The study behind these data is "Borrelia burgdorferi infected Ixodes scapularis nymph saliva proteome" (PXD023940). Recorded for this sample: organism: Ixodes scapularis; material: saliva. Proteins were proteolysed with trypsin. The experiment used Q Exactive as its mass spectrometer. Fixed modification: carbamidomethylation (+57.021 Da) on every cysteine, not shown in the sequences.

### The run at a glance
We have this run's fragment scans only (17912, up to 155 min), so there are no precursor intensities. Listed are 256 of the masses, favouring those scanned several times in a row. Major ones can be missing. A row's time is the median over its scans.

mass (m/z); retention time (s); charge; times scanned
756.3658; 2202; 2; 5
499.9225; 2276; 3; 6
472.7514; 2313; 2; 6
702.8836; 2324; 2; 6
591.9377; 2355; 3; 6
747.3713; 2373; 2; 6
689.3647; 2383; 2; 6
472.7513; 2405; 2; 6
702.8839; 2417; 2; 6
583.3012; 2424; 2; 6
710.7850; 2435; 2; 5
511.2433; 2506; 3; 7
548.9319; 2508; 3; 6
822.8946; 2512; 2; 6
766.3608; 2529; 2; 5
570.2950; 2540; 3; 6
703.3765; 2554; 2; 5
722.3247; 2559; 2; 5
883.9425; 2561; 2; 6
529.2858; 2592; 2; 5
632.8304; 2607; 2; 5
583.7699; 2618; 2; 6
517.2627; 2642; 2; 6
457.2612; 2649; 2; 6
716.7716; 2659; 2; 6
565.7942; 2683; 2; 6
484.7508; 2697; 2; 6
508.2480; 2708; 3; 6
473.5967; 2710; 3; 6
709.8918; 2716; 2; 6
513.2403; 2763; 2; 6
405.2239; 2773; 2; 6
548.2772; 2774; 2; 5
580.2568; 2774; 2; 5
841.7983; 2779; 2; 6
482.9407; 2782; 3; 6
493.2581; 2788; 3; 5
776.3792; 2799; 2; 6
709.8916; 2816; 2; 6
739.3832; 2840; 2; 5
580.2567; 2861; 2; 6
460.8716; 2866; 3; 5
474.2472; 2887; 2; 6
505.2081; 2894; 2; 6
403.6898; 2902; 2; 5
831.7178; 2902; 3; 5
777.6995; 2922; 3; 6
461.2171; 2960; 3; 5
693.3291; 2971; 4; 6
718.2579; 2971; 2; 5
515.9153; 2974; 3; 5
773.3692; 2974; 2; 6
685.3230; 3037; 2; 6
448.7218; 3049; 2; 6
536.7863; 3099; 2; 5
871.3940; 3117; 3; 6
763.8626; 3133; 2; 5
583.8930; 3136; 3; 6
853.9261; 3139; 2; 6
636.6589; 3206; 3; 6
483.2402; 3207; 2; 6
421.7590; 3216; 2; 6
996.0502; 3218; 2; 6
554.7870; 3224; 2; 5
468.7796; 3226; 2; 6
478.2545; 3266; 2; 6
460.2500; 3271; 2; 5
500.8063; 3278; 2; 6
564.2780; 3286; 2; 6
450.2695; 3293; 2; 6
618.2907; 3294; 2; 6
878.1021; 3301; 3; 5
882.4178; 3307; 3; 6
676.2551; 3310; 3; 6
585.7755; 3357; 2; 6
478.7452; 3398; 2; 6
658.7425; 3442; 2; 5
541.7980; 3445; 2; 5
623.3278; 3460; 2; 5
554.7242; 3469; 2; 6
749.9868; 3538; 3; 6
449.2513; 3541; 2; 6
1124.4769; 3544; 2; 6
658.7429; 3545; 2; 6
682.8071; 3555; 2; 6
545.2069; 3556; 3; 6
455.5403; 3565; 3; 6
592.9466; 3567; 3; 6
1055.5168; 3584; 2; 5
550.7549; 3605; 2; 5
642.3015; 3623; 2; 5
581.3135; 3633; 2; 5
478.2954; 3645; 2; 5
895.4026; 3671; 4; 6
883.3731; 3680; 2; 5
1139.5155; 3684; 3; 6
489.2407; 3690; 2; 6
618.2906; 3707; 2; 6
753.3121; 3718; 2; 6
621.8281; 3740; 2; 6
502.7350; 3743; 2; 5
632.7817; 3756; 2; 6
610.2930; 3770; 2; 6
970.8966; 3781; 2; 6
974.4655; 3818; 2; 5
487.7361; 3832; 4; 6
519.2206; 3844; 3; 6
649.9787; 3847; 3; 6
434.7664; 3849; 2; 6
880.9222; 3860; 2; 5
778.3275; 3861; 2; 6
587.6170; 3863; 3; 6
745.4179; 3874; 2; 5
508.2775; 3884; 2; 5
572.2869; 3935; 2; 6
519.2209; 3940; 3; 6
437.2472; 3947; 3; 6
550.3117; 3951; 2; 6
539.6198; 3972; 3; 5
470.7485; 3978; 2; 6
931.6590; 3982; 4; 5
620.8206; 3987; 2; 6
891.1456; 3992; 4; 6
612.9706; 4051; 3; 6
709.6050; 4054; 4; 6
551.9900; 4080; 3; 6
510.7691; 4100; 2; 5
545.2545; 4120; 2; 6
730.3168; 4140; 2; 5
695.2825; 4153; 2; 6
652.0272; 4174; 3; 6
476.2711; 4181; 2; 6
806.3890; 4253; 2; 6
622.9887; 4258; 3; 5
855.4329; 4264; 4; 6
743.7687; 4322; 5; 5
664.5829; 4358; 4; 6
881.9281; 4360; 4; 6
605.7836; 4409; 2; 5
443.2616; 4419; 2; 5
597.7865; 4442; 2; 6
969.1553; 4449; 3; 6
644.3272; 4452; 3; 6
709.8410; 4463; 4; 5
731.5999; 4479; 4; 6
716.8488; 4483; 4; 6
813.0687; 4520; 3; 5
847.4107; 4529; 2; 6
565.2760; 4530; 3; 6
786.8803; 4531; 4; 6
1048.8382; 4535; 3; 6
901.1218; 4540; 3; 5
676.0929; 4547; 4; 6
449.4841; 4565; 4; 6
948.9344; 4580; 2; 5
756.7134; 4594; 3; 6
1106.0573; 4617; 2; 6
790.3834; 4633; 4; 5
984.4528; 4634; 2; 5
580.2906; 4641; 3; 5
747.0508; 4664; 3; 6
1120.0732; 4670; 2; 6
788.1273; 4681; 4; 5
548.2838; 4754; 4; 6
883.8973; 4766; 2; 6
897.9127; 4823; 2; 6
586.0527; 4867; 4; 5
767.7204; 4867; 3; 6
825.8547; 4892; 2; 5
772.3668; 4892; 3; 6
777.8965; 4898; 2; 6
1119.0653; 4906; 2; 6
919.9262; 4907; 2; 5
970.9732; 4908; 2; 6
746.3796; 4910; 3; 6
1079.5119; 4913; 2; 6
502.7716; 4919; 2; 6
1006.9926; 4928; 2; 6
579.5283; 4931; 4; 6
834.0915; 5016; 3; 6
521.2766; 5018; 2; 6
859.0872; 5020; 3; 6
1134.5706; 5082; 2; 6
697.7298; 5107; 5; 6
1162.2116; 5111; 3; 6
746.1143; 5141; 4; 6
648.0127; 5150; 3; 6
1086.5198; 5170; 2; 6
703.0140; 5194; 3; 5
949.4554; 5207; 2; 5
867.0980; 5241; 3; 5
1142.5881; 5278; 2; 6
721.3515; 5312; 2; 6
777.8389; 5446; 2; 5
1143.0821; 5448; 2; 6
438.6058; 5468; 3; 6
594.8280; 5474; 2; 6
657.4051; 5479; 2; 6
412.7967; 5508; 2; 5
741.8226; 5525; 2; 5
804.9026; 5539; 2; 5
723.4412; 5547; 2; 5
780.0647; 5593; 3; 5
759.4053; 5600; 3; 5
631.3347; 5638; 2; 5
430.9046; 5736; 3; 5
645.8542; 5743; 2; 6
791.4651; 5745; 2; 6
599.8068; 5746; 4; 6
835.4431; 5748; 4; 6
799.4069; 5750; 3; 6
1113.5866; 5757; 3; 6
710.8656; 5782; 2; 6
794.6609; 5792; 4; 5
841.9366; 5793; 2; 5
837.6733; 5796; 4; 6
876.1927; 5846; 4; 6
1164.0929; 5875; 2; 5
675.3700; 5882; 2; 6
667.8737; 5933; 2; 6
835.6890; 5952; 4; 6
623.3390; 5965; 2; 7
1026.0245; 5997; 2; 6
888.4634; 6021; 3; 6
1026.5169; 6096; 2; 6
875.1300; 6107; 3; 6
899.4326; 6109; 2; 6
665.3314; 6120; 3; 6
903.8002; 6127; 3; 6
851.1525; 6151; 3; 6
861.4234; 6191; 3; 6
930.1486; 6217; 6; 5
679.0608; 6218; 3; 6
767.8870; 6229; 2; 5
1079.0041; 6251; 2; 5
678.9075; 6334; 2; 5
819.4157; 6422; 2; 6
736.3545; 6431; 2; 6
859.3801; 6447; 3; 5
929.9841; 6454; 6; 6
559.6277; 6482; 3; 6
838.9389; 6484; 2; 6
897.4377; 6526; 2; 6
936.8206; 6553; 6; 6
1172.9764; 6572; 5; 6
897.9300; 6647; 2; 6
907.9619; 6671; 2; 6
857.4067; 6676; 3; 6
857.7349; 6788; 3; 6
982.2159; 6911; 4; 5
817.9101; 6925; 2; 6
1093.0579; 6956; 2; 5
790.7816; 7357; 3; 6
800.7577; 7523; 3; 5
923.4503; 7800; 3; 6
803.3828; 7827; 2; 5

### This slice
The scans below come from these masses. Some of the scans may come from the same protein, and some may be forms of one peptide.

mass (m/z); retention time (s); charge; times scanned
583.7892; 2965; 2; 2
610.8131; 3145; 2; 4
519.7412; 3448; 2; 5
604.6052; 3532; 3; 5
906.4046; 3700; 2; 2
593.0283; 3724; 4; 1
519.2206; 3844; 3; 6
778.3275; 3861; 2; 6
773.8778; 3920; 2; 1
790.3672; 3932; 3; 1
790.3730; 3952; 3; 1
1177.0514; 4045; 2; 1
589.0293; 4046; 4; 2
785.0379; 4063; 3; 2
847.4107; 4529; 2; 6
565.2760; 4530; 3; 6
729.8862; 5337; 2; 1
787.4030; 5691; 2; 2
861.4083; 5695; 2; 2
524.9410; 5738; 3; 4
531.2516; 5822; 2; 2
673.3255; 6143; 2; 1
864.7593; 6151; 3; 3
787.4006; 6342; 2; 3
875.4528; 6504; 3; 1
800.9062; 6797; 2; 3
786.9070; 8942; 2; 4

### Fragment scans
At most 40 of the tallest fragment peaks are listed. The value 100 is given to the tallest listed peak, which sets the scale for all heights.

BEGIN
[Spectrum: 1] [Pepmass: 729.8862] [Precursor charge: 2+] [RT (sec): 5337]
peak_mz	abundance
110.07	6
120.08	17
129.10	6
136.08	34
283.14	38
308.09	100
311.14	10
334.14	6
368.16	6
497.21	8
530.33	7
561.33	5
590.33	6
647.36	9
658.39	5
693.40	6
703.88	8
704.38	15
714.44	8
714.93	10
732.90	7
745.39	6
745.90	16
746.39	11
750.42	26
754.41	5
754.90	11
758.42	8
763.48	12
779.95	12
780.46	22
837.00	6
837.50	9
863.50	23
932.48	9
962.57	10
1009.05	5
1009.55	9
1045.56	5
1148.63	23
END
Candidate: YFGEVLGYGLNVK
Confidence: firm, 99%
Protein: Putative vitellogenin-2 (A0A4D5RG15)
Explained peaks: a2 = 283.14; immonium Y = 136.08; y7 = 750.42; y11 = 1148.63; y8 = 863.50; immonium F = 120.08; y9 = 962.57; b2 = 311.14; b4 = 497.21; y5 = 530.33; b3 = 368.16; y1-H2O = 129.10; int FGE = 334.14; y6 = 693.40

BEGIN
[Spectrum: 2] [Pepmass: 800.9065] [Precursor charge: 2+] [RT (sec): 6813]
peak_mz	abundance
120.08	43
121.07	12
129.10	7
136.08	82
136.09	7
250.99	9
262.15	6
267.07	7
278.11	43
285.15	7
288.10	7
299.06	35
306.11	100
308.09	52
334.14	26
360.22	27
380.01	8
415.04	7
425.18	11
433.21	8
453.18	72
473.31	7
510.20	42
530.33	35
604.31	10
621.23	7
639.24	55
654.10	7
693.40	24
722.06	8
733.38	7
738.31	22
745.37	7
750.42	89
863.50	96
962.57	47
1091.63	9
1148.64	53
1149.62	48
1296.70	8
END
Compared with scan 1, this peptide measures about 142.04 Da heavier. The peaks in common include scan 1's y5, y6, y7, y8, y9 and y11. Shifted by that mass: that scan's b2 to 453.18 (b3 here), b3 to 510.20 (b4 here), b4 to 639.24 (b5 here).
Candidate: [Formyl]-NYFGEVLGYGLNVK
Confidence: good, 90%
Protein: Putative vitellogenin-2 (A0A4D5RG15)
Explained peaks: b2 = 306.11; y8 = 863.50; y7 = 750.42; immonium Y = 136.08; b3 = 453.18; b5 = 639.24; y11 = 1148.64; y9 = 962.57; immonium F = 120.08; a2 = 278.11; b4 = 510.20; y5 = 530.33; y3 = 360.22; int FGE = 334.14; y6 = 693.40; b6 = 738.31; a3 = 425.18; y10 = 1091.63; int FGEV = 433.21; b5-H2O = 621.23; b2-H2O = 288.10; y4 = 473.31; y7-NH3 = 733.38; y1-H2O = 129.10; int GLN = 285.15

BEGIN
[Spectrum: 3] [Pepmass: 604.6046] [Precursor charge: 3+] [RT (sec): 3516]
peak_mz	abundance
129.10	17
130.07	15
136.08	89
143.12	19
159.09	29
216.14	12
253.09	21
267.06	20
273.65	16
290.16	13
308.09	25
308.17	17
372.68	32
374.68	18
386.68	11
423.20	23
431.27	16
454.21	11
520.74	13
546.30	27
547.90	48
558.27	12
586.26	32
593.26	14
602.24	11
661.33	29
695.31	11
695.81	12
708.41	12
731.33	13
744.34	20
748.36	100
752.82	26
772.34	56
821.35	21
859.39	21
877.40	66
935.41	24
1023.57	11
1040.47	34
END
Candidate: GLHDYWYESDDRQK
Confidence: firm, 99%
Protein: Putative vitellogenin-2 (A0A4D5RG15)
Explained peaks: y6 = 748.36; immonium Y = 136.08; y7 = 877.40; b6 = 772.34; y12(3+) = 547.90; y8 = 1040.47; b5 = 586.26; immonium W = 159.09; y5 = 661.33; y4 = 546.30; y11(2+) = 752.82; b7 = 935.41; b4 = 423.20; int HD = 253.09; y12(2+) = 821.35; y7-H2O = 859.39; a6 = 744.34; a2 = 143.12; y6(2+) = 374.68; y1-H2O = 129.10; b3 = 308.17; y3 = 431.27; y4(2+) = 273.65; y8(2+) = 520.74; y6-NH3 = 731.33; b3-H2O = 290.16; y10(2+) isotope = 695.81; a5 = 558.27; y3(2+) = 216.14; b6(2+) = 386.68; int HDYW = 602.24; y10(2+) = 695.31

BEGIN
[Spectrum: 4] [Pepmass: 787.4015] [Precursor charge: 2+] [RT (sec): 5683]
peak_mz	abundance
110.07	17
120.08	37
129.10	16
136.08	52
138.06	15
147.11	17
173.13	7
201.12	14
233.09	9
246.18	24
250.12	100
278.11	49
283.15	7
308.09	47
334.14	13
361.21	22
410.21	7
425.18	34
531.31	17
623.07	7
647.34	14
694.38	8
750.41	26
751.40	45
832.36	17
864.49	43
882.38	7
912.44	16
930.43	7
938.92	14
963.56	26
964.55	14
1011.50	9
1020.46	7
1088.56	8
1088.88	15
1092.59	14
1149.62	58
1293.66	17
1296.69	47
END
Candidate: NYFGEVLGYGLN[Deamidated]VK
Confidence: firm, 99%
Protein: Putative vitellogenin-2 (A0A4D5RG15)
Explained peaks: a2 = 250.12; y11 = 1149.62; immonium Y = 136.08; b2 = 278.11; y12 = 1296.69; y7 = 751.40; y8 = 864.49; immonium F = 120.08; b3 = 425.18; y9 = 963.56; y2 = 246.18; y3 = 361.21; y5 = 531.31; y1 = 147.11; y1-H2O = 129.10; y10 = 1092.59; int FGE = 334.14; y6 = 694.38

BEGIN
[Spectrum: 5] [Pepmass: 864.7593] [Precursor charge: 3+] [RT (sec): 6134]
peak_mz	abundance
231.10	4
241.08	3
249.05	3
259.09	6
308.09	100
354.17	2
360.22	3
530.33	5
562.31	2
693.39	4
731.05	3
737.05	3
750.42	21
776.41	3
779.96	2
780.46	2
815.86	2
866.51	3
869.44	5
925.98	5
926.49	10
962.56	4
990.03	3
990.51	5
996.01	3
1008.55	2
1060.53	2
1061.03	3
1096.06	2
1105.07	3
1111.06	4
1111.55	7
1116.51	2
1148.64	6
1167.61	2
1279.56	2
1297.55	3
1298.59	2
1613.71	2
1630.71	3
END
Compared with scan 1, this peptide measures about 1133.50 Da heavier. Recurring here: scan 1's y5, y6, y7, y9 and y11. Shifted by that mass: that scan's b4 to 1630.71 (b13 here).
Candidate: EELTEFDRNYFGEVLGYGLNVK
Confidence: firm, 99%
Protein: Putative vitellogenin-2 (A0A4D5RG15)
Explained peaks: y7 = 750.42; y11 = 1148.64; b2 = 259.09; y5 = 530.33; a2 = 231.10; y9 = 962.56; y19(2+) = 1111.06; y6 = 693.39; y18(2+) isotope = 1061.03; y17(2+) = 996.01; b2-H2O = 241.08; b10 = 1297.55; y3 = 360.22; b13 = 1630.71; b10-H2O = 1279.56; y18(2+) = 1060.53; b13(2+) = 815.86; y20(2+) = 1167.61; b9-H2O = 1116.51; b3-H2O = 354.17

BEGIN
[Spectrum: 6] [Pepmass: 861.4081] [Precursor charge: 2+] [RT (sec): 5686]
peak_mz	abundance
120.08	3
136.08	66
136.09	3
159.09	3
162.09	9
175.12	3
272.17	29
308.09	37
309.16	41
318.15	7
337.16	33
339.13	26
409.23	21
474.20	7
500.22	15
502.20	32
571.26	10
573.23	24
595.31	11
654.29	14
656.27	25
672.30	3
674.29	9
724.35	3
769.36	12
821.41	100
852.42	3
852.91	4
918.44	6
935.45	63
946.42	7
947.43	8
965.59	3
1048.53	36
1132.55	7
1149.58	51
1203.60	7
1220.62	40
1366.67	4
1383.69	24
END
Candidate: [Formyl]-FYYATLNPEWHPR
Confidence: good, 85%
Protein: Putative vitellogenin-2 (A0A4D5RG15)
Explained peaks: y6 = 821.41; immonium Y = 136.08; y7 = 935.45; y9 = 1149.58; y10 = 1220.62; y8 = 1048.53; b3 = 502.20; y2 = 272.17; b2 = 339.13; b5-H2O = 656.27; y11 = 1383.69; b4 = 573.23; y3 = 409.23; b6-H2O = 769.36; y4 = 595.31; b5 = 674.29; a3 = 474.20; y10-NH3 = 1203.60; y9-NH3 = 1132.55; y11-NH3 = 1366.67; immonium W = 159.09; y5 = 724.35; y1 = 175.12; immonium F = 120.08

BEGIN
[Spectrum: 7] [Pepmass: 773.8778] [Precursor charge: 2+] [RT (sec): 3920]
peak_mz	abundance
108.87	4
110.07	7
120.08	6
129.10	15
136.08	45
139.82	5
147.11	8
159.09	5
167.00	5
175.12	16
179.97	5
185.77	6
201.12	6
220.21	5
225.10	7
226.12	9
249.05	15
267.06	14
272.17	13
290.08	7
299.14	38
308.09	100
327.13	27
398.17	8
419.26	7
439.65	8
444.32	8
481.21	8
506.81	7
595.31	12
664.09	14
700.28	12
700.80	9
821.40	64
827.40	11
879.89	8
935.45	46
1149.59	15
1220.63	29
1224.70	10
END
Relative to scan 6, this peptide measures about 175.06 Da lighter. The peaks in common include scan 6's y1, y2, y4, y6, y7, y9 and y10. Shifted by that mass: that scan's b3 to 327.13 (b2 here), b4 to 398.17 (b3 here).
Candidate: YYATLNPEWHPR
Confidence: firm, 99%
Protein: Putative vitellogenin-2 (A0A4D5RG15)
Explained peaks: y6 = 821.40; y7 = 935.45; immonium Y = 136.08; a2 = 299.14; y10 = 1220.63; b2 = 327.13; y1 = 175.12; y9 = 1149.59; y2 = 272.17; y4 = 595.31; b4-H2O = 481.21; b3 = 398.17; immonium H = 110.07; immonium W = 159.09

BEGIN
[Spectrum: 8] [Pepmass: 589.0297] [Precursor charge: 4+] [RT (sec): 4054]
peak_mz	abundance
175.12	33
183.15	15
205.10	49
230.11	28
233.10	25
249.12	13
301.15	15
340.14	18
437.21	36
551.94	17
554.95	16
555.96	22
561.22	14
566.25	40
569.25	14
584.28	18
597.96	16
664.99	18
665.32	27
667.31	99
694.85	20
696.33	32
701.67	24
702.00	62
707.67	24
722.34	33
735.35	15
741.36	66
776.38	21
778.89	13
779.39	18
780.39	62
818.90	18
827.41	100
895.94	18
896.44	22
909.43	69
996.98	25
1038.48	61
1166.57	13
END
Candidate: MTQAMHPLYNKEELTEFDR
Confidence: firm, 99%
Protein: Putative vitellogenin-2 (A0A4D5RG15)
Explained peaks: y13(2+) = 827.41; y5 = 667.31; y7 = 909.43; y18(3+) = 741.36; y6 = 780.39; y8 = 1038.48; a2 = 205.10; y4 = 566.25; y3 = 437.21; y11(2+) = 722.34; y1 = 175.12; int TQ = 230.11; y16(3+) isotope = 665.32; b2 = 233.10; y16(2+) = 996.98; y17(3+) = 707.67; y14(2+) isotope = 896.44; int AMH = 340.14; y14(2+) = 895.94; y13-NH3(2+) = 818.90; y16(3+) = 664.99; y12(2+) isotope = 779.39; y13(3+) = 551.94; int TQA = 301.15; y9 = 1166.57; y12(2+) = 778.89

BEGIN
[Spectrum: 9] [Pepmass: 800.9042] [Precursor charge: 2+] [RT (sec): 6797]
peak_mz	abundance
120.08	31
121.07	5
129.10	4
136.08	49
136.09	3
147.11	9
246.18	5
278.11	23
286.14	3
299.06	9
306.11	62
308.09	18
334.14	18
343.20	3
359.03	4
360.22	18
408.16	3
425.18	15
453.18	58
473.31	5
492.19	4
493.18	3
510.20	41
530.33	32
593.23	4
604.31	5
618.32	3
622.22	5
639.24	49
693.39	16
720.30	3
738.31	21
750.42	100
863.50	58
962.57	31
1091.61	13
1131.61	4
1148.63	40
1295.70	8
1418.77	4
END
The same precursor as scan 2 and at about the same time. Shared peaks include that scan's y4, y5, y6, y7, y8, y9, y10 and y11.
Candidate: [Formyl]-NYFGEVLGYGLNVK
Confidence: good, 90%
Protein: Putative vitellogenin-2 (A0A4D5RG15)
Explained peaks: y7 = 750.42; b2 = 306.11; y8 = 863.50; b3 = 453.18; immonium Y = 136.08; b5 = 639.24; b4 = 510.20; y11 = 1148.63; y5 = 530.33; immonium F = 120.08; y9 = 962.57; a2 = 278.11; b6 = 738.31; int FGE = 334.14; y3 = 360.22; y6 = 693.39; a3 = 425.18; y10 = 1091.61; y1 = 147.11; y12 = 1295.70; y4 = 473.31; y2 = 246.18; y1-H2O = 129.10; y11-NH3 = 1131.61; b4-H2O = 492.19; int GEV = 286.14; y3-NH3 = 343.20; b6-H2O = 720.30

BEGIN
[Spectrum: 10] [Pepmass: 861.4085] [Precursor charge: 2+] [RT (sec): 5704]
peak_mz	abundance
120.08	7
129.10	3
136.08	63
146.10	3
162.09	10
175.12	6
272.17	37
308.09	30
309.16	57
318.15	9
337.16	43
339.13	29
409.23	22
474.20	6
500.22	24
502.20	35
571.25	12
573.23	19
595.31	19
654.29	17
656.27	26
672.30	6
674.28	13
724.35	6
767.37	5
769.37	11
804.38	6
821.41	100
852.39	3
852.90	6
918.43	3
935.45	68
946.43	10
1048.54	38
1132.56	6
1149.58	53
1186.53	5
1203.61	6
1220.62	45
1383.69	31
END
The same precursor as scan 6 and at about the same time. Shared peaks include that scan's y4, y5, y6, y7, y8, y9, y10 and y11.
Candidate: [Formyl]-FYYATLNPEWHPR
Confidence: good, 90%
Protein: Putative vitellogenin-2 (A0A4D5RG15)
Explained peaks: y6 = 821.41; y7 = 935.45; immonium Y = 136.08; y9 = 1149.58; y10 = 1220.62; y8 = 1048.54; y2 = 272.17; b3 = 502.20; y11 = 1383.69; b2 = 339.13; b5-H2O = 656.27; y3 = 409.23; b4 = 573.23; y4 = 595.31; b5 = 674.28; immonium F = 120.08; a3 = 474.20; y6-NH3 = 804.38; y5 = 724.35; y1 = 175.12; precursor-NH3(2+) = 852.90; y9-NH3 = 1132.56; y7-NH3 = 918.43

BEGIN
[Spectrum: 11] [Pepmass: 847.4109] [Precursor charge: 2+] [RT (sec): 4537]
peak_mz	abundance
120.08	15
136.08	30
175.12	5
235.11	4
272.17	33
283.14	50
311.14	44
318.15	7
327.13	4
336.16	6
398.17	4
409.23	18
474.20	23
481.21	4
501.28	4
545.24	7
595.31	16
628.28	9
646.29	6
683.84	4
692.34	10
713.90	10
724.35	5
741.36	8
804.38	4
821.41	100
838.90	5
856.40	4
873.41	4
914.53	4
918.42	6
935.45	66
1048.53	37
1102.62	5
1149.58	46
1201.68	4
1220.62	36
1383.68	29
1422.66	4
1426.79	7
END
Relative to scan 6, this peptide measures about 27.99 Da lighter. Recurring here: scan 6's y4, y5, y6, y7, y8, y9, y10 and y11. Shifted by that mass: scan 6's b2 to 311.14, b3 to 474.20, b4 to 545.24, b5 to 646.29.
Candidate: FYYATLNPEWHPR
Confidence: firm, 99%
Protein: Putative vitellogenin-2 (A0A4D5RG15)
Explained peaks: y6 = 821.41; y7 = 935.45; a2 = 283.14; y9 = 1149.58; b2 = 311.14; y8 = 1048.53; y10 = 1220.62; y2 = 272.17; immonium Y = 136.08; y11 = 1383.68; b3 = 474.20; y3 = 409.23; y4 = 595.31; immonium F = 120.08; y11(2+) = 692.34; b5-H2O = 628.28; b6-H2O = 741.36; int YAT-H2O = 318.15; b4 = 545.24; int YAT = 336.16; y7-NH3 = 918.42; b5 = 646.29; y1 = 175.12; y5 = 724.35; precursor-NH3(2+) = 838.90; int YYA = 398.17; int YA = 235.11; int YY = 327.13; b7 = 873.41; y11-NH3(2+) = 683.84; b7-NH3 = 856.40; y6-NH3 = 804.38

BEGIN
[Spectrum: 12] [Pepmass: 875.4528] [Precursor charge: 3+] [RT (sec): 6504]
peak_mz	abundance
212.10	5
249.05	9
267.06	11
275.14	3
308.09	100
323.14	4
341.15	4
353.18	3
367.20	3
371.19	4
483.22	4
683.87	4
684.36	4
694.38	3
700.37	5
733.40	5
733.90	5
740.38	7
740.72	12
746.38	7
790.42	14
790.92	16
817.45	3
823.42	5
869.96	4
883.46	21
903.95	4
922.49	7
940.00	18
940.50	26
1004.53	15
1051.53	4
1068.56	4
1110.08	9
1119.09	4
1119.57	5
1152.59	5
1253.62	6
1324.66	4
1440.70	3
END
Candidate: ELQFTVVPAAQDATTEVEVDLGYK with an M+1 precursor
Confidence: good, 90%
Protein: Putative vitellogenin-2 (A0A4D5RG15)
Explained peaks: y8 = 922.49; y11 = 1253.62; y10 = 1152.59; y7 = 823.42; b6-H2O = 700.37; b3 = 371.19; y9 = 1051.53; y17(2+) = 903.95; y12 = 1324.66; y6 = 694.38; y3 = 367.20; b3-H2O = 353.18; b7 = 817.45

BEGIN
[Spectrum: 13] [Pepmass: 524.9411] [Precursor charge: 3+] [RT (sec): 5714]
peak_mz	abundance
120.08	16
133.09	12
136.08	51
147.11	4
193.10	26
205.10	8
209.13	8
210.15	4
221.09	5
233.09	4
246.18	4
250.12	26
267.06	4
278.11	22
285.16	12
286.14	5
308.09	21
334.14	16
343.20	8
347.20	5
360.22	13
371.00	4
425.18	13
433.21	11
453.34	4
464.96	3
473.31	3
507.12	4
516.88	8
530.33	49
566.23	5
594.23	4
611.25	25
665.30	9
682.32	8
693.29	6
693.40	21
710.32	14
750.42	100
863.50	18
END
Compared with scan 4, this peptide measures about 0.99 Da lighter. Recurring here: that scan's b2, b3, y1 and y2. Moved by the same mass: that scan's y3 to 360.22, y5 to 530.33, y6 to 693.40, y7 to 750.42, y8 to 863.50.
Candidate: NYFGEVLGYGLNVK
Confidence: firm, 99%
Protein: Putative vitellogenin-2 (A0A4D5RG15)
Explained peaks: y7 = 750.42; immonium Y = 136.08; y5 = 530.33; int GY-CO = 193.10; a2 = 250.12; b5 = 611.25; b2 = 278.11; y6 = 693.40; y8 = 863.50; int FGE = 334.14; immonium F = 120.08; b6 = 710.32; b3 = 425.18; y3 = 360.22; int GLN = 285.16; int FGEV = 433.21; a6 = 682.32; int FG = 205.10; y3-NH3 = 343.20; b6-NH3 = 693.29; int GY = 221.09; y6(2+) = 347.20; int GEV = 286.14; y2 = 246.18; b5-NH3 = 594.23; y1 = 147.11; y4 = 473.31

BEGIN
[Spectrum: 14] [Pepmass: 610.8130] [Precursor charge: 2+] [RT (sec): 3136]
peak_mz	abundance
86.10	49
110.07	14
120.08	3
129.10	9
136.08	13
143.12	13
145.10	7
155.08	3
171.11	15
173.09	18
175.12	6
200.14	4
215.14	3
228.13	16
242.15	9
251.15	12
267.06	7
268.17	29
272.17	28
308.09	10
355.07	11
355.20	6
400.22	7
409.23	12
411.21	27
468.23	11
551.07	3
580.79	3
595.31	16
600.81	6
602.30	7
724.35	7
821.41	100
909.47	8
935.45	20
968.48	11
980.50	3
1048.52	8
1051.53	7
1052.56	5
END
Against scan 7, this peptide measures about 326.13 Da lighter. The peaks in common include scan 7's y1, y2, y4, y6 and y7.
Candidate: ATLNPEWHPR
Confidence: firm, 99%
Protein: Putative vitellogenin-2 (A0A4D5RG15)
Explained peaks: y6 = 821.41; immonium L/I = 86.10; b3-H2O = 268.17; y2 = 272.17; y6(2+) = 411.21; y7 = 935.45; b2 = 173.09; int LN = 228.13; y4 = 595.31; immonium H = 110.07; y3 = 409.23; y7(2+) = 468.23; a2 = 145.10; b4 = 400.22; precursor-NH3(2+) = 602.30; y1 = 175.12; int LN-CO = 200.14; int TL = 215.14; b2-H2O = 155.08

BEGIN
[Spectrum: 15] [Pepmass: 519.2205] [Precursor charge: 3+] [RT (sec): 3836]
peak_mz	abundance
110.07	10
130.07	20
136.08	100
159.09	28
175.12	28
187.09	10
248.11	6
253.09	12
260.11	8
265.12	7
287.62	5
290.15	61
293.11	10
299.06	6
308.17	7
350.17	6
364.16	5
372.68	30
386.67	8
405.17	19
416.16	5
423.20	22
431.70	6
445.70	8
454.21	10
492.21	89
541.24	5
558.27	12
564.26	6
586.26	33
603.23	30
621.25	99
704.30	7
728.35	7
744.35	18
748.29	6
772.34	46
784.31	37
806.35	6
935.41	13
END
Relative to scan 3, the neutral mass is about 256.15 Da lighter. The peaks in common include that scan's b3, b4, b5, b6, b6(2+) and b7. Shifted by that mass: that scan's y3 to 175.12 (y1 here), y4 to 290.15 (y2 here), y5 to 405.17 (y3 here), y6 to 492.21 (y4 here), y7 to 621.25 (y5 here).
Candidate: GLHDYWYESDDR
Confidence: firm, 99%
Protein: Putative vitellogenin-2 (A0A4D5RG15)
Explained peaks: immonium Y = 136.08; y5 = 621.25; y4 = 492.21; y2 = 290.15; b6 = 772.34; y6 = 784.31; b5 = 586.26; y5-H2O = 603.23; immonium W = 159.09; y1 = 175.12; b4 = 423.20; y3 = 405.17; a6 = 744.35; b7 = 935.41; a5 = 558.27; int HD = 253.09; int YE = 293.11; immonium H = 110.07; b6(2+) = 386.67; int YE-CO = 265.12; b3 = 308.17; int HDY = 416.16

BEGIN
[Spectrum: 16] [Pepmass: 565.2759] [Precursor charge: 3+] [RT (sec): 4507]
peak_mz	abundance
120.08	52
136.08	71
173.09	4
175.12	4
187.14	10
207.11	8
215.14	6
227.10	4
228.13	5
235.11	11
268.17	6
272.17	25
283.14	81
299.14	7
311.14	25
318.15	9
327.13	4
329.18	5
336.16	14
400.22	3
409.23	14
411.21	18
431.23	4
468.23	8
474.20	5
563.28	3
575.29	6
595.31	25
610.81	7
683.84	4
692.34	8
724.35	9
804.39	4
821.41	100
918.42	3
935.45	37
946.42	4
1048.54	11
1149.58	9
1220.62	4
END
Same neutral mass as scan 11, in a different charge state. Recurring here: scan 11's y4, y5, y6, y7, y8, y9, y10 and y11(2+).
Candidate: FYYATLNPEWHPR
Confidence: firm, 99%
Protein: Putative vitellogenin-2 (A0A4D5RG15)
Explained peaks: y6 = 821.41; a2 = 283.14; immonium Y = 136.08; immonium F = 120.08; y7 = 935.45; y2 = 272.17; y4 = 595.31; b2 = 311.14; y6(2+) = 411.21; int YAT = 336.16; y3 = 409.23; int YA = 235.11; y8 = 1048.54; int TL-CO = 187.14; int YAT-H2O = 318.15; y5 = 724.35; y9 = 1149.58; int YA-CO = 207.11; y7(2+) = 468.23; y11(2+) = 692.34; int YY-CO = 299.14; y10(2+) = 610.81; int TL = 215.14; y9(2+) = 575.29; int TLN = 329.18; int LN = 228.13; b3 = 474.20; y11-NH3(2+) = 683.84; y10 = 1220.62; int PE = 227.10; int YY = 327.13; int AT = 173.09; y6-NH3 = 804.39; y1 = 175.12; y7-NH3 = 918.42; int ATLN = 400.22

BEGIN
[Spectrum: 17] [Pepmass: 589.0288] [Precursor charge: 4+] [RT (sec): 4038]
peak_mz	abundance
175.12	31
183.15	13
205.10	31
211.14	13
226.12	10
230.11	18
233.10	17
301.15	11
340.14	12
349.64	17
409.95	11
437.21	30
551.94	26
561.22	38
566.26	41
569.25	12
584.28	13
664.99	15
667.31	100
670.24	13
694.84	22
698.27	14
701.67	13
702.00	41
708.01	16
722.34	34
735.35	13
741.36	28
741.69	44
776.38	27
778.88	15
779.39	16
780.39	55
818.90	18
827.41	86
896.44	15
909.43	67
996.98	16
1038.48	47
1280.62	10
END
The same precursor as scan 8 and at about the same time. Recurring here: that scan's y8, y11(2+), y12(2+), y13(2+), y13(3+), y16(2+), y16(3+) and y18(3+).
Candidate: MTQAMHPLYNKEELTEFDR
Confidence: firm, 99%
Protein: Putative vitellogenin-2 (A0A4D5RG15)
Explained peaks: y5 = 667.31; y13(2+) = 827.41; y7 = 909.43; y6 = 780.39; y8 = 1038.48; y18(3+) isotope = 741.69; y4 = 566.26; y11(2+) = 722.34; y1 = 175.12; a2 = 205.10; y3 = 437.21; y18(3+) = 741.36; y13(3+) = 551.94; int TQ = 230.11; y13-NH3(2+) = 818.90; b2 = 233.10; y16(2+) = 996.98; y12(2+) isotope = 779.39; y16(3+) = 664.99; y12(2+) = 778.88; int PL-CO = 183.15; int PL = 211.14; int AMH = 340.14; int TQA = 301.15; y10 = 1280.62

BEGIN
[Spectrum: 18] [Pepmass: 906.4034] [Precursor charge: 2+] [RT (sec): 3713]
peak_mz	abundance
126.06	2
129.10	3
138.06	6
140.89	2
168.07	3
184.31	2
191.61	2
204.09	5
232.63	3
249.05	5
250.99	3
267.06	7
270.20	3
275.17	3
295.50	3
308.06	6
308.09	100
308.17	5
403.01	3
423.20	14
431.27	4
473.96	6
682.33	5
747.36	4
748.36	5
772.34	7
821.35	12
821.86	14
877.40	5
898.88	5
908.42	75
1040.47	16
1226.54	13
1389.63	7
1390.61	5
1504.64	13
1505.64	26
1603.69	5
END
Same neutral mass as scan 3, at another charge, but 3 min later. Shared peaks include that scan's b3, b4, b6, y3, y6, y7, y8 and y12(2+).
Candidate: GLHDYWYESDDRQK
Confidence: firm, 99%
Protein: Putative vitellogenin-2 (A0A4D5RG15)
Explained peaks: y8 = 1040.47; b4 = 423.20; y12(2+) isotope = 821.86; y11 = 1504.64; y9 = 1226.54; y12(2+) = 821.35; y10 = 1389.63; b6 = 772.34; b3 = 308.17; y7 = 877.40; y6 = 748.36; y3 = 431.27; y2 = 275.17; y1-H2O = 129.10

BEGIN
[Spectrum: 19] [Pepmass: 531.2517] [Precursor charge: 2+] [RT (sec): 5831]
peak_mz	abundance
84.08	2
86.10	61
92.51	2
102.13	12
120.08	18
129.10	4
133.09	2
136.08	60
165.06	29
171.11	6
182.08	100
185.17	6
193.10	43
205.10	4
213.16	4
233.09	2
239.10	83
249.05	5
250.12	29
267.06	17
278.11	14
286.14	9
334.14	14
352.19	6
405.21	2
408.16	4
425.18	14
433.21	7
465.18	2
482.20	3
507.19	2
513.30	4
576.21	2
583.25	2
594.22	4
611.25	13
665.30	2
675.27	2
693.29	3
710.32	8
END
Relative to scan 13, the neutral mass is about 511.31 Da lighter. Shared peaks include scan 13's b2, b3, b5 and b6. Shifted by that mass: that scan's y6 to 182.08 (y1 here), y7 to 239.10 (y2 here), y8 to 352.19 (y3 here).
Candidate: NYFGEVLGY
Confidence: firm, 99%
Protein: Putative vitellogenin-2 (A0A4D5RG15)
Explained peaks: y1 = 182.08; y2 = 239.10; immonium L/I = 86.10; immonium Y = 136.08; a2 = 250.12; immonium F = 120.08; b3 = 425.18; b2 = 278.11; int FGE = 334.14; b5 = 611.25; int GEV = 286.14; b6 = 710.32; int FGEV = 433.21; int VL-CO = 185.17; y3 = 352.19; int LG = 171.11; b5-NH3 = 594.22; int VL = 213.16; b3-NH3 = 408.16; int FG = 205.10; b6-NH3 = 693.29; b4 = 482.20; b4-NH3 = 465.18; a5 = 583.25

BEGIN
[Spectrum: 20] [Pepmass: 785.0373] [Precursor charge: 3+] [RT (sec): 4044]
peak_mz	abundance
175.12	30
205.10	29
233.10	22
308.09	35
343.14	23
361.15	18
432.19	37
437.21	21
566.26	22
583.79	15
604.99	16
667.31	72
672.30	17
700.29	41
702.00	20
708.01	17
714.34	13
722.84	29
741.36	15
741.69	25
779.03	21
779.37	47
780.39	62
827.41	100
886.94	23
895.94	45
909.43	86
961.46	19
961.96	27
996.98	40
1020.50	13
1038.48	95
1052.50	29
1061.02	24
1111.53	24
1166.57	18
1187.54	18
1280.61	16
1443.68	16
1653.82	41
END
Same neutral mass as scan 8, in a different charge state and at about the same time. Shared peaks include that scan's y6, y7, y8, y9, y13(2+), y14(2+), y16(2+) and y18(3+).
Candidate: MTQAMHPLYNKEELTEFDR
Confidence: firm, 99%
Protein: Putative vitellogenin-2 (A0A4D5RG15)
Explained peaks: y13(2+) = 827.41; y8 = 1038.48; y7 = 909.43; y5 = 667.31; y6 = 780.39; precursor-NH3(3+) = 779.37; y14(2+) = 895.94; y13 = 1653.82; b6 = 700.29; y16(2+) = 996.98; b4 = 432.19; y1 = 175.12; a2 = 205.10; y17-NH3(2+) = 1052.50; b12(2+) = 722.84; y15(2+) isotope = 961.96; y18(3+) isotope = 741.69; y18(2+) = 1111.53; y17(2+) = 1061.02; y14-H2O(2+) = 886.94; b3-H2O = 343.14; b2 = 233.10; y4 = 566.26; y3 = 437.21; precursor-H2O(3+) = 779.03; y15(2+) = 961.46; b10 = 1187.54; y9 = 1166.57; b3 = 361.15; a6 = 672.30; y10 = 1280.61; y11 = 1443.68; y9(2+) = 583.79; y18(3+) = 741.36

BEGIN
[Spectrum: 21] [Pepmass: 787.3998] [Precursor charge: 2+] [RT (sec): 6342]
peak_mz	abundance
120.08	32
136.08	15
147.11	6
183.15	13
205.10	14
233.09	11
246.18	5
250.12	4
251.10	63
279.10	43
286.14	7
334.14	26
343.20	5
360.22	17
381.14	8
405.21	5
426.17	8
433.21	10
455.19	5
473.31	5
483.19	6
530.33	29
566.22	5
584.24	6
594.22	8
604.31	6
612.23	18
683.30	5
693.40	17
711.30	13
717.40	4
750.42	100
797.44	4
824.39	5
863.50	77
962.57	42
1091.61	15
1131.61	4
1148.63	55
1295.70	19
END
Relative to scan 13, this peptide measures about 0.98 Da heavier. Recurring here: that scan's y1, y2, y3, y4, y5, y6, y7 and y8. Moved by the same mass: that scan's b2 to 279.10, b3 to 426.17, b5 to 612.23, b6 to 711.30.
Candidate: N[Deamidated]YFGEVLGYGLNVK
Confidence: firm, 98%
Protein: Putative vitellogenin-2 (A0A4D5RG15)
Explained peaks: y7 = 750.42; y8 = 863.50; a2 = 251.10; y11 = 1148.63; b2 = 279.10; y9 = 962.57; immonium F = 120.08; y5 = 530.33; int FGE = 334.14; y12 = 1295.70; b5 = 612.23; y6 = 693.40; y3 = 360.22; immonium Y = 136.08; y10 = 1091.61; int FG = 205.10; b6 = 711.30; int FGEV = 433.21; b5-H2O = 594.22; b3 = 426.17; int GEV = 286.14; y1 = 147.11; a5 = 584.24; b4 = 483.19; y3-NH3 = 343.20; y4 = 473.31; a6 = 683.30; a4 = 455.19; b7 = 824.39; y2 = 246.18; y11-NH3 = 1131.61

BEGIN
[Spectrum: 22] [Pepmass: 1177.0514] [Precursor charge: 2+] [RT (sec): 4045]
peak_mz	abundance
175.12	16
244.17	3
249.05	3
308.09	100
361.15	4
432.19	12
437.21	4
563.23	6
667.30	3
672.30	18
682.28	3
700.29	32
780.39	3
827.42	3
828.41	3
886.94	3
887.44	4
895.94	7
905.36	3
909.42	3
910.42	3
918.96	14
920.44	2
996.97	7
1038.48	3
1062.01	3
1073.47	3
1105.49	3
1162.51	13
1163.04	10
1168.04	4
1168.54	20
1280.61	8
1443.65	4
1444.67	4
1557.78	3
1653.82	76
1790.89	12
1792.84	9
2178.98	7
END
Same neutral mass as scan 8, in a different charge state and at about the same time. Shared peaks include scan 8's y3, y5, y6, y7, y8, y13(2+), y14(2+) and y16(2+).
Candidate: MTQAMHPLYNKEELTEFDR
Confidence: firm, 99%
Protein: Putative vitellogenin-2 (A0A4D5RG15)
Explained peaks: y13 = 1653.82; b6 = 700.29; precursor-NH3(2+) = 1168.54; a6 = 672.30; y1 = 175.12; y14 = 1790.89; b4 = 432.19; y10 = 1280.61; b18 = 2178.98; y14(2+) = 895.94; y16(2+) = 996.97; b5 = 563.23; y3 = 437.21; b12 = 1444.67; b3 = 361.15; precursor-H2O(2+) = 1168.04; y14-NH3(2+) = 887.44; y11 = 1443.65; b8 = 910.42; y8 = 1038.48; y6 = 780.39; y13(2+) = 827.42; y5 = 667.30; y14-H2O(2+) = 886.94; y7 = 909.42; b9 = 1073.47; b6-H2O = 682.28

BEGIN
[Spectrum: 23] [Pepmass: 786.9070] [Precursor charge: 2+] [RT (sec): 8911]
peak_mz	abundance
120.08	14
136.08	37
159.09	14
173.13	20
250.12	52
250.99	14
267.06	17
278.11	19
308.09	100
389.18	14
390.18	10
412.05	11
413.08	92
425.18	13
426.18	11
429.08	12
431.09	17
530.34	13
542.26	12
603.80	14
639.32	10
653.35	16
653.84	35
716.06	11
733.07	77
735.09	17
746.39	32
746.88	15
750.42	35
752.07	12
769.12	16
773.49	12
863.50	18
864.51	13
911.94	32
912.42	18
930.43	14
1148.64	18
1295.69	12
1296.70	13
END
Same neutral mass as scan 13, in a different charge state, but 53 min later. The peaks in common include that scan's b2, b3, y5, y7 and y8.
Candidate: NYFGEVLGYGLNVK
Confidence: good, 90%
Protein: Putative vitellogenin-2 (A0A4D5RG15)
Explained peaks: a2 = 250.12; immonium Y = 136.08; y7 = 750.42; b2 = 278.11; y8 = 863.50; y11 = 1148.64; immonium F = 120.08; y12 isotope = 1296.70; y5 = 530.34; b3 = 425.18; y12 = 1295.69

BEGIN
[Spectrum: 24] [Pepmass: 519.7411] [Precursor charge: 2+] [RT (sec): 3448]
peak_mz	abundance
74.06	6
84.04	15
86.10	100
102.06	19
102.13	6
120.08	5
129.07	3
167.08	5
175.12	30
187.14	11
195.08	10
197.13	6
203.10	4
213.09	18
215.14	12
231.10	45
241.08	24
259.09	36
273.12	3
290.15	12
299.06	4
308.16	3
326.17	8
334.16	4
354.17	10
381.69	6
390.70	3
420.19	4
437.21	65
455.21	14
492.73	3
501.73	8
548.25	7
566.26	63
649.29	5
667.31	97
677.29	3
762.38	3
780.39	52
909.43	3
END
Relative to scan 17, this peptide measures about 1314.62 Da lighter. Recurring here: scan 17's y1, y3, y4, y5, y6 and y7.
Candidate: EELTEFDR
Confidence: firm, 99%
Protein: Putative vitellogenin-2 (A0A4D5RG15)
Explained peaks: immonium L/I = 86.10; y5 = 667.31; y3 = 437.21; y4 = 566.26; y6 = 780.39; a2 = 231.10; b2 = 259.09; y1 = 175.12; b2-H2O = 241.08; a1 = 102.06; immonium E-H2O = 84.04; y2 = 290.15; int LT = 215.14; int LT-CO = 187.14; b3-H2O = 354.17; y4-H2O = 548.25; int LT-H2O = 197.13; y6-H2O(2+) = 381.69; immonium T = 74.06; y5-H2O = 649.29; immonium F = 120.08; y5(2+) = 334.16; y3-NH3 = 420.19; y2-NH3 = 273.12; y6-H2O = 762.38; y7 = 909.43; y6(2+) = 390.70

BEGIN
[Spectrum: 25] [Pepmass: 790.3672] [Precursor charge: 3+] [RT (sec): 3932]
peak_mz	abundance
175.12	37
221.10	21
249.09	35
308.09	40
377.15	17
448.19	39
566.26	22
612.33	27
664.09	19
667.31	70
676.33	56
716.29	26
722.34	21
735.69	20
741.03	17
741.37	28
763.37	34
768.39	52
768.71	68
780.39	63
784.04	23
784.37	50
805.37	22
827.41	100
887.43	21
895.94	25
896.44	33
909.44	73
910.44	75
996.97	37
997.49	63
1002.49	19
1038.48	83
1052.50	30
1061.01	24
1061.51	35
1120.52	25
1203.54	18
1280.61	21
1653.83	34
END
Against scan 20, this peptide measures about 15.99 Da heavier. Recurring here: that scan's y7, y8, y10, y13, y13(2+), y14(2+), y16(2+) and y17(2+). Shifted by that mass: scan 20's b2 to 249.09, b3 to 377.15, b4 to 448.19, b6 to 716.29, b10 to 1203.54.
Candidate: M[Oxidation]TQAMHPLYNKEELTEFDR
Confidence: firm, 99%
Protein: Putative vitellogenin-2 (A0A4D5RG15)
Explained peaks: y13(2+) = 827.41; y8 = 1038.48; y7 isotope = 910.44; y7 = 909.44; y5 = 667.31; y6 = 780.39; precursor-H2O(3+) = 784.37; b4 = 448.19; y16(2+) = 996.97; y1 = 175.12; b2 = 249.09; y17(2+) isotope = 1061.51; y6-NH3 = 763.37; y13 = 1653.83; y14(2+) isotope = 896.44; y17-NH3(2+) = 1052.50; b6 = 716.29; y14(2+) = 895.94; y17(2+) = 1061.01; y4 = 566.26; y10 = 1280.61; y14-NH3(2+) = 887.43; y11(2+) = 722.34; a2 = 221.10; b10 = 1203.54; b3 = 377.15

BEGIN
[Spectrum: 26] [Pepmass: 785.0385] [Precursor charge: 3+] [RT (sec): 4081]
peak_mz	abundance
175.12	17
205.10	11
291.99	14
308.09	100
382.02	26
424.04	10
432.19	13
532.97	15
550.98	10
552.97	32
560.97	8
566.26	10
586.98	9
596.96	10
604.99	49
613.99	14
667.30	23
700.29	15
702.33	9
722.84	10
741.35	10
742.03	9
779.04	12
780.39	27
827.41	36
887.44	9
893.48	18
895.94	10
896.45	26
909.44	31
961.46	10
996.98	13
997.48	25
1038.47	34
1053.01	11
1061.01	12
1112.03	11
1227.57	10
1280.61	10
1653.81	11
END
The same precursor as scan 20. Recurring here: that scan's y10, y13, y13(2+), y14(2+), y15(2+), y16(2+), y17(2+) and y18(3+).
Candidate: MTQAMHPLYNKEELTEFDR
Confidence: firm, 99%
Protein: Putative vitellogenin-2 (A0A4D5RG15)
Explained peaks: y13(2+) = 827.41; y8 = 1038.47; y7 = 909.44; y6 = 780.39; y16(2+) isotope = 997.48; y5 = 667.30; y1 = 175.12; b6 = 700.29; b4 = 432.19; y16(2+) = 996.98; y17(2+) = 1061.01; precursor-H2O(3+) = 779.04; a2 = 205.10; y13 = 1653.81; b12(2+) = 722.84; y14(2+) = 895.94; y18(3+) = 741.35; y4 = 566.26; y10 = 1280.61; y15(2+) = 961.46

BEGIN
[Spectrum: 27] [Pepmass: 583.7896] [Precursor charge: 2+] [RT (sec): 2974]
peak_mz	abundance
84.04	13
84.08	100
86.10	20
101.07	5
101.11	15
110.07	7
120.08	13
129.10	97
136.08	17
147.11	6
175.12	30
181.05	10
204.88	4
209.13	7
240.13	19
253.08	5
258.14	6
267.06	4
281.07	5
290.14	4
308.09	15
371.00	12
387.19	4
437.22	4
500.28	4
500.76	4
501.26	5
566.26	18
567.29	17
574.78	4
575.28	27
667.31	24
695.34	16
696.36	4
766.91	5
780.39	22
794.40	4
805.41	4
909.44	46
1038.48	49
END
Against scan 24, this peptide measures about 128.10 Da heavier. The peaks in common include scan 24's y1, y2, y3, y4, y5, y6 and y7. Moved by the same mass: that scan's b2 to 387.19 (b3 here).
Candidate: KEELTEFDR
Confidence: firm, 99%
Protein: Putative vitellogenin-2 (A0A4D5RG15)
Explained peaks: immonium K-NH3 = 84.08; y8 = 1038.48; y7 = 909.44; y1 = 175.12; precursor-NH3(2+) = 575.28; y5 = 667.31; y6 = 780.39; immonium L/I = 86.10; b2-H2O = 240.13; y4 = 566.26; a1 = 101.11; immonium F = 120.08; immonium E-H2O = 84.04; b2 = 258.14; y2 = 290.14; precursor-H2O(2+) = 574.78; b3 = 387.19; b4 = 500.28; y3 = 437.22

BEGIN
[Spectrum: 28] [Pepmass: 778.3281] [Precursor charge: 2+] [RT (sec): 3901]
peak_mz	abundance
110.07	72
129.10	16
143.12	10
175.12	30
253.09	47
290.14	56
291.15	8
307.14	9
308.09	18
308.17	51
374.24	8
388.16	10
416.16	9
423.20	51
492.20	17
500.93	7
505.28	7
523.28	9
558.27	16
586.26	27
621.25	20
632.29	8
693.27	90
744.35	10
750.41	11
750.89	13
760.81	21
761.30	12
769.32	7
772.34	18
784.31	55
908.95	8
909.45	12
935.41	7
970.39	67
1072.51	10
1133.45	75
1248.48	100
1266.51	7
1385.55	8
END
Same neutral mass as scan 15, at another charge. Shared peaks include that scan's b5, b6, b7, y1, y2, y4, y5 and y6.
Candidate: GLHDYWYESDDR
Confidence: firm, 99%
Protein: Putative vitellogenin-2 (A0A4D5RG15)
Explained peaks: y9 = 1248.48; y10(2+) = 693.27; y8 = 1133.45; immonium H = 110.07; y7 = 970.39; y2 = 290.14; y6 = 784.31; b3 = 308.17; b4 = 423.20; int HD = 253.09; y1 = 175.12; b5 = 586.26; y5 = 621.25; b6 = 772.34; y4 = 492.20; a5 = 558.27; a2 = 143.12; a6 = 744.35; int HDY = 416.16; y10 = 1385.55; precursor-H2O(2+) = 769.32; b10 = 1266.51; b7 = 935.41

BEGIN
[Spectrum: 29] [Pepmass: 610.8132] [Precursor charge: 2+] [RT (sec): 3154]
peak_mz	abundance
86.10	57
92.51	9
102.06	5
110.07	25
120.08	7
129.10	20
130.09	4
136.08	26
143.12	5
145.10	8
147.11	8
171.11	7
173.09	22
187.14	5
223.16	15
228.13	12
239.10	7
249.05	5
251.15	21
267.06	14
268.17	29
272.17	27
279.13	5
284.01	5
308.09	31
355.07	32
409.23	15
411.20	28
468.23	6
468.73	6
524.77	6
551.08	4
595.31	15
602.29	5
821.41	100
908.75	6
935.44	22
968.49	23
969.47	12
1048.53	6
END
Same precursor as scan 14 and at about the same time. The peaks in common include that scan's b2, y2, y3, y4, y6, y6(2+), y7 and y7(2+).
Candidate: ATLNPEWHPR
Confidence: firm, 99%
Protein: Putative vitellogenin-2 (A0A4D5RG15)
Explained peaks: y6 = 821.41; immonium L/I = 86.10; b3-H2O = 268.17; y6(2+) = 411.20; y2 = 272.17; immonium H = 110.07; y7 = 935.44; b2 = 173.09; y3 = 409.23; y4 = 595.31; int LN = 228.13; a2 = 145.10; y7(2+) = 468.23; y8 = 1048.53; y8(2+) = 524.77; precursor-NH3(2+) = 602.29; immonium E = 102.06

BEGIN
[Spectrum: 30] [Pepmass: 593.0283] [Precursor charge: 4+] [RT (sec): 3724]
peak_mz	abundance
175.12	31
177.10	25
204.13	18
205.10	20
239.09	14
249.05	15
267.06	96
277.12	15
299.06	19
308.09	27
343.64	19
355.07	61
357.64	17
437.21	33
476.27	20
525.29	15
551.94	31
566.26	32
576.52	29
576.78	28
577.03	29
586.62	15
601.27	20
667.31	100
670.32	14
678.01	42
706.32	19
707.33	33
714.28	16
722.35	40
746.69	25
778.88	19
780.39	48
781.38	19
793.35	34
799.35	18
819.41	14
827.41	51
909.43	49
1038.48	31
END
The same neutral mass as scan 25, in a different charge state, but 3 min earlier. A modification may sit on another residue here, which would move the fragments between the two sites. The peaks in common include scan 25's y1, y4, y5, y6, y7, y8, y11(2+) and y13(2+).
Candidate: MTQAM[Oxidation]HPLYNKEELTEFDR
Confidence: tentative, 50%
Could also be: M[Oxidation]TQAMHPLYNKEELTEFDR (tentative, 45%)
Protein: Putative vitellogenin-2 (A0A4D5RG15)
Explained peaks (best match): y5 = 667.31; y13(2+) = 827.41; y7 = 909.43; y6 = 780.39; y11(2+) = 722.35; y3 = 437.21; y4 = 566.26; y1 = 175.12; y13(3+) = 551.94; y8 = 1038.48; precursor-CH4SO(4+) = 577.03; y18(3+) = 746.69; a2 = 205.10; y12(2+) = 778.88; int EF = 277.12; y16(3+) = 670.32

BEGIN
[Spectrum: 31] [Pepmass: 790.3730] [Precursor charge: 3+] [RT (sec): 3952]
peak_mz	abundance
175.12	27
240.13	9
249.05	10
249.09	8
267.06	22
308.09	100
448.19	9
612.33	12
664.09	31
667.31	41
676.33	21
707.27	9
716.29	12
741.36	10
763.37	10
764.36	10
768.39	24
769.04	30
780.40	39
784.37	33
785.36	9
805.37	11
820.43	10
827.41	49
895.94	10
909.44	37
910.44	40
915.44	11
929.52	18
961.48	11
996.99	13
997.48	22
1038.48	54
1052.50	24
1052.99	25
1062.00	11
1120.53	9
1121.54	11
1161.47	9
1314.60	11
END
Same precursor as scan 25 and at about the same time. Shared peaks include that scan's y1, y5, y6, y7, y8, y13(2+), y14(2+) and y16(2+).
Candidate: M[Oxidation]TQAMHPLYNKEELTEFDR
Confidence: firm, 99%
Protein: Putative vitellogenin-2 (A0A4D5RG15)
Explained peaks: y8 = 1038.48; y13(2+) = 827.41; y5 = 667.31; y7 isotope = 910.44; y6 = 780.40; y7 = 909.44; precursor-H2O(3+) = 784.37; precursor-CH4SO(3+) = 769.04; y1 = 175.12; y17-NH3(2+) = 1052.50; y16(2+) = 996.99; b6 = 716.29; b11-NH3 = 1314.60; y15(2+) = 961.48; y18(3+) = 741.36; y14(2+) = 895.94; y6-NH3 = 763.37; b4 = 448.19; b2 = 249.09

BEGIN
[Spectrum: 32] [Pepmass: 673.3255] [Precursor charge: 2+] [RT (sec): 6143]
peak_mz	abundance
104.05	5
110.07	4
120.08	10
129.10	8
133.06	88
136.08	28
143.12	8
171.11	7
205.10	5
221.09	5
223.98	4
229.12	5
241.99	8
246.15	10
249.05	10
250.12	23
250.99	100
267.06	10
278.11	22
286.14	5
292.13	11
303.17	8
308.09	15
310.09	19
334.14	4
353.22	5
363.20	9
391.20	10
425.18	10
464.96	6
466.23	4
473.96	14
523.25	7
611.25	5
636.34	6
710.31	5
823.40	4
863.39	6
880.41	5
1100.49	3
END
Against scan 23, this peptide measures about 227.16 Da lighter. Shared peaks include that scan's b2 and b3. Shifted by that mass: that scan's y5 to 303.17 (y3 here), y7 to 523.25 (y5 here), y8 to 636.34 (y6 here).
Candidate: NYFGEVLGYGLN
Confidence: firm, 99%
Protein: Putative vitellogenin-2 (A0A4D5RG15)
Explained peaks: y1 = 133.06; immonium Y = 136.08; a2 = 250.12; b2 = 278.11; b3 = 425.18; immonium F = 120.08; int LGYG = 391.20; y2 = 246.15; int LG-CO = 143.12; y3 = 303.17; int LG = 171.11; y5 = 523.25; y6 = 636.34; b8-NH3 = 863.39; int GY = 221.09; y3-NH3 = 286.14; b6 = 710.31; b5 = 611.25; int FG = 205.10; b8 = 880.41; y2-NH3 = 229.12; b7 = 823.40; int FGE = 334.14; y4 = 466.23

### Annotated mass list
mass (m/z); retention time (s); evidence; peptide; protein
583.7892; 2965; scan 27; KEELTEFDR; Putative vitellogenin-2 (A0A4D5RG15)
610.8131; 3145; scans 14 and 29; ATLNPEWHPR; Putative vitellogenin-2 (A0A4D5RG15)
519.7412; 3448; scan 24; EELTEFDR; Putative vitellogenin-2 (A0A4D5RG15)
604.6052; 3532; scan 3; GLHDYWYESDDRQK; Putative vitellogenin-2 (A0A4D5RG15)
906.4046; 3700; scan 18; GLHDYWYESDDRQK; Putative vitellogenin-2 (A0A4D5RG15)
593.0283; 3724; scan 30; MTQAM[Oxidation]HPLYNKEELTEFDR (site uncertain); Putative vitellogenin-2 (A0A4D5RG15)
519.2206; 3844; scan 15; GLHDYWYESDDR; Putative vitellogenin-2 (A0A4D5RG15)
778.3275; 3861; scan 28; GLHDYWYESDDR; Putative vitellogenin-2 (A0A4D5RG15)
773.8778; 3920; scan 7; YYATLNPEWHPR; Putative vitellogenin-2 (A0A4D5RG15)
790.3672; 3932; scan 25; M[Oxidation]TQAMHPLYNKEELTEFDR; Putative vitellogenin-2 (A0A4D5RG15)
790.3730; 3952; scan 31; M[Oxidation]TQAMHPLYNKEELTEFDR; Putative vitellogenin-2 (A0A4D5RG15)
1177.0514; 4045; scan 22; MTQAMHPLYNKEELTEFDR; Putative vitellogenin-2 (A0A4D5RG15)
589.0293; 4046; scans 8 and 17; MTQAMHPLYNKEELTEFDR; Putative vitellogenin-2 (A0A4D5RG15)
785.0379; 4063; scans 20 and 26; MTQAMHPLYNKEELTEFDR; Putative vitellogenin-2 (A0A4D5RG15)
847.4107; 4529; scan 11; FYYATLNPEWHPR; Putative vitellogenin-2 (A0A4D5RG15)
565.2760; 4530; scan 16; FYYATLNPEWHPR; Putative vitellogenin-2 (A0A4D5RG15)
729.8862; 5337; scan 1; YFGEVLGYGLNVK; Putative vitellogenin-2 (A0A4D5RG15)
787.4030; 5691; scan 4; NYFGEVLGYGLN[Deamidated]VK; Putative vitellogenin-2 (A0A4D5RG15)
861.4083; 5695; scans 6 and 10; [Formyl]-FYYATLNPEWHPR; Putative vitellogenin-2 (A0A4D5RG15)
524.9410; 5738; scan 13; NYFGEVLGYGLNVK; Putative vitellogenin-2 (A0A4D5RG15)
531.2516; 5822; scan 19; NYFGEVLGY; Putative vitellogenin-2 (A0A4D5RG15)
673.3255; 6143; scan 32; NYFGEVLGYGLN; Putative vitellogenin-2 (A0A4D5RG15)
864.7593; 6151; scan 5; EELTEFDRNYFGEVLGYGLNVK; Putative vitellogenin-2 (A0A4D5RG15)
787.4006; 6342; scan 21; N[Deamidated]YFGEVLGYGLNVK; Putative vitellogenin-2 (A0A4D5RG15)
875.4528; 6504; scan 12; ELQFTVVPAAQDATTEVEVDLGYK with an M+1 precursor; Putative vitellogenin-2 (A0A4D5RG15)
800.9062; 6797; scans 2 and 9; [Formyl]-NYFGEVLGYGLNVK; Putative vitellogenin-2 (A0A4D5RG15)
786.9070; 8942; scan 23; NYFGEVLGYGLNVK; Putative vitellogenin-2 (A0A4D5RG15)

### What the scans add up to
- Scans 1, 2, 3, 4, 5, 6, 7, 8, 9, 10, 11, 12, 13, 14, 15, 16, 17, 18, 19, 20, 21, 22, 23, 24, 25, 26, 27, 28, 29, 30, 31 and 32: 14 peptides of Putative vitellogenin-2 (A0A4D5RG15). These scans cover residues 962-994 and 1005-1055 of its 1537 residues.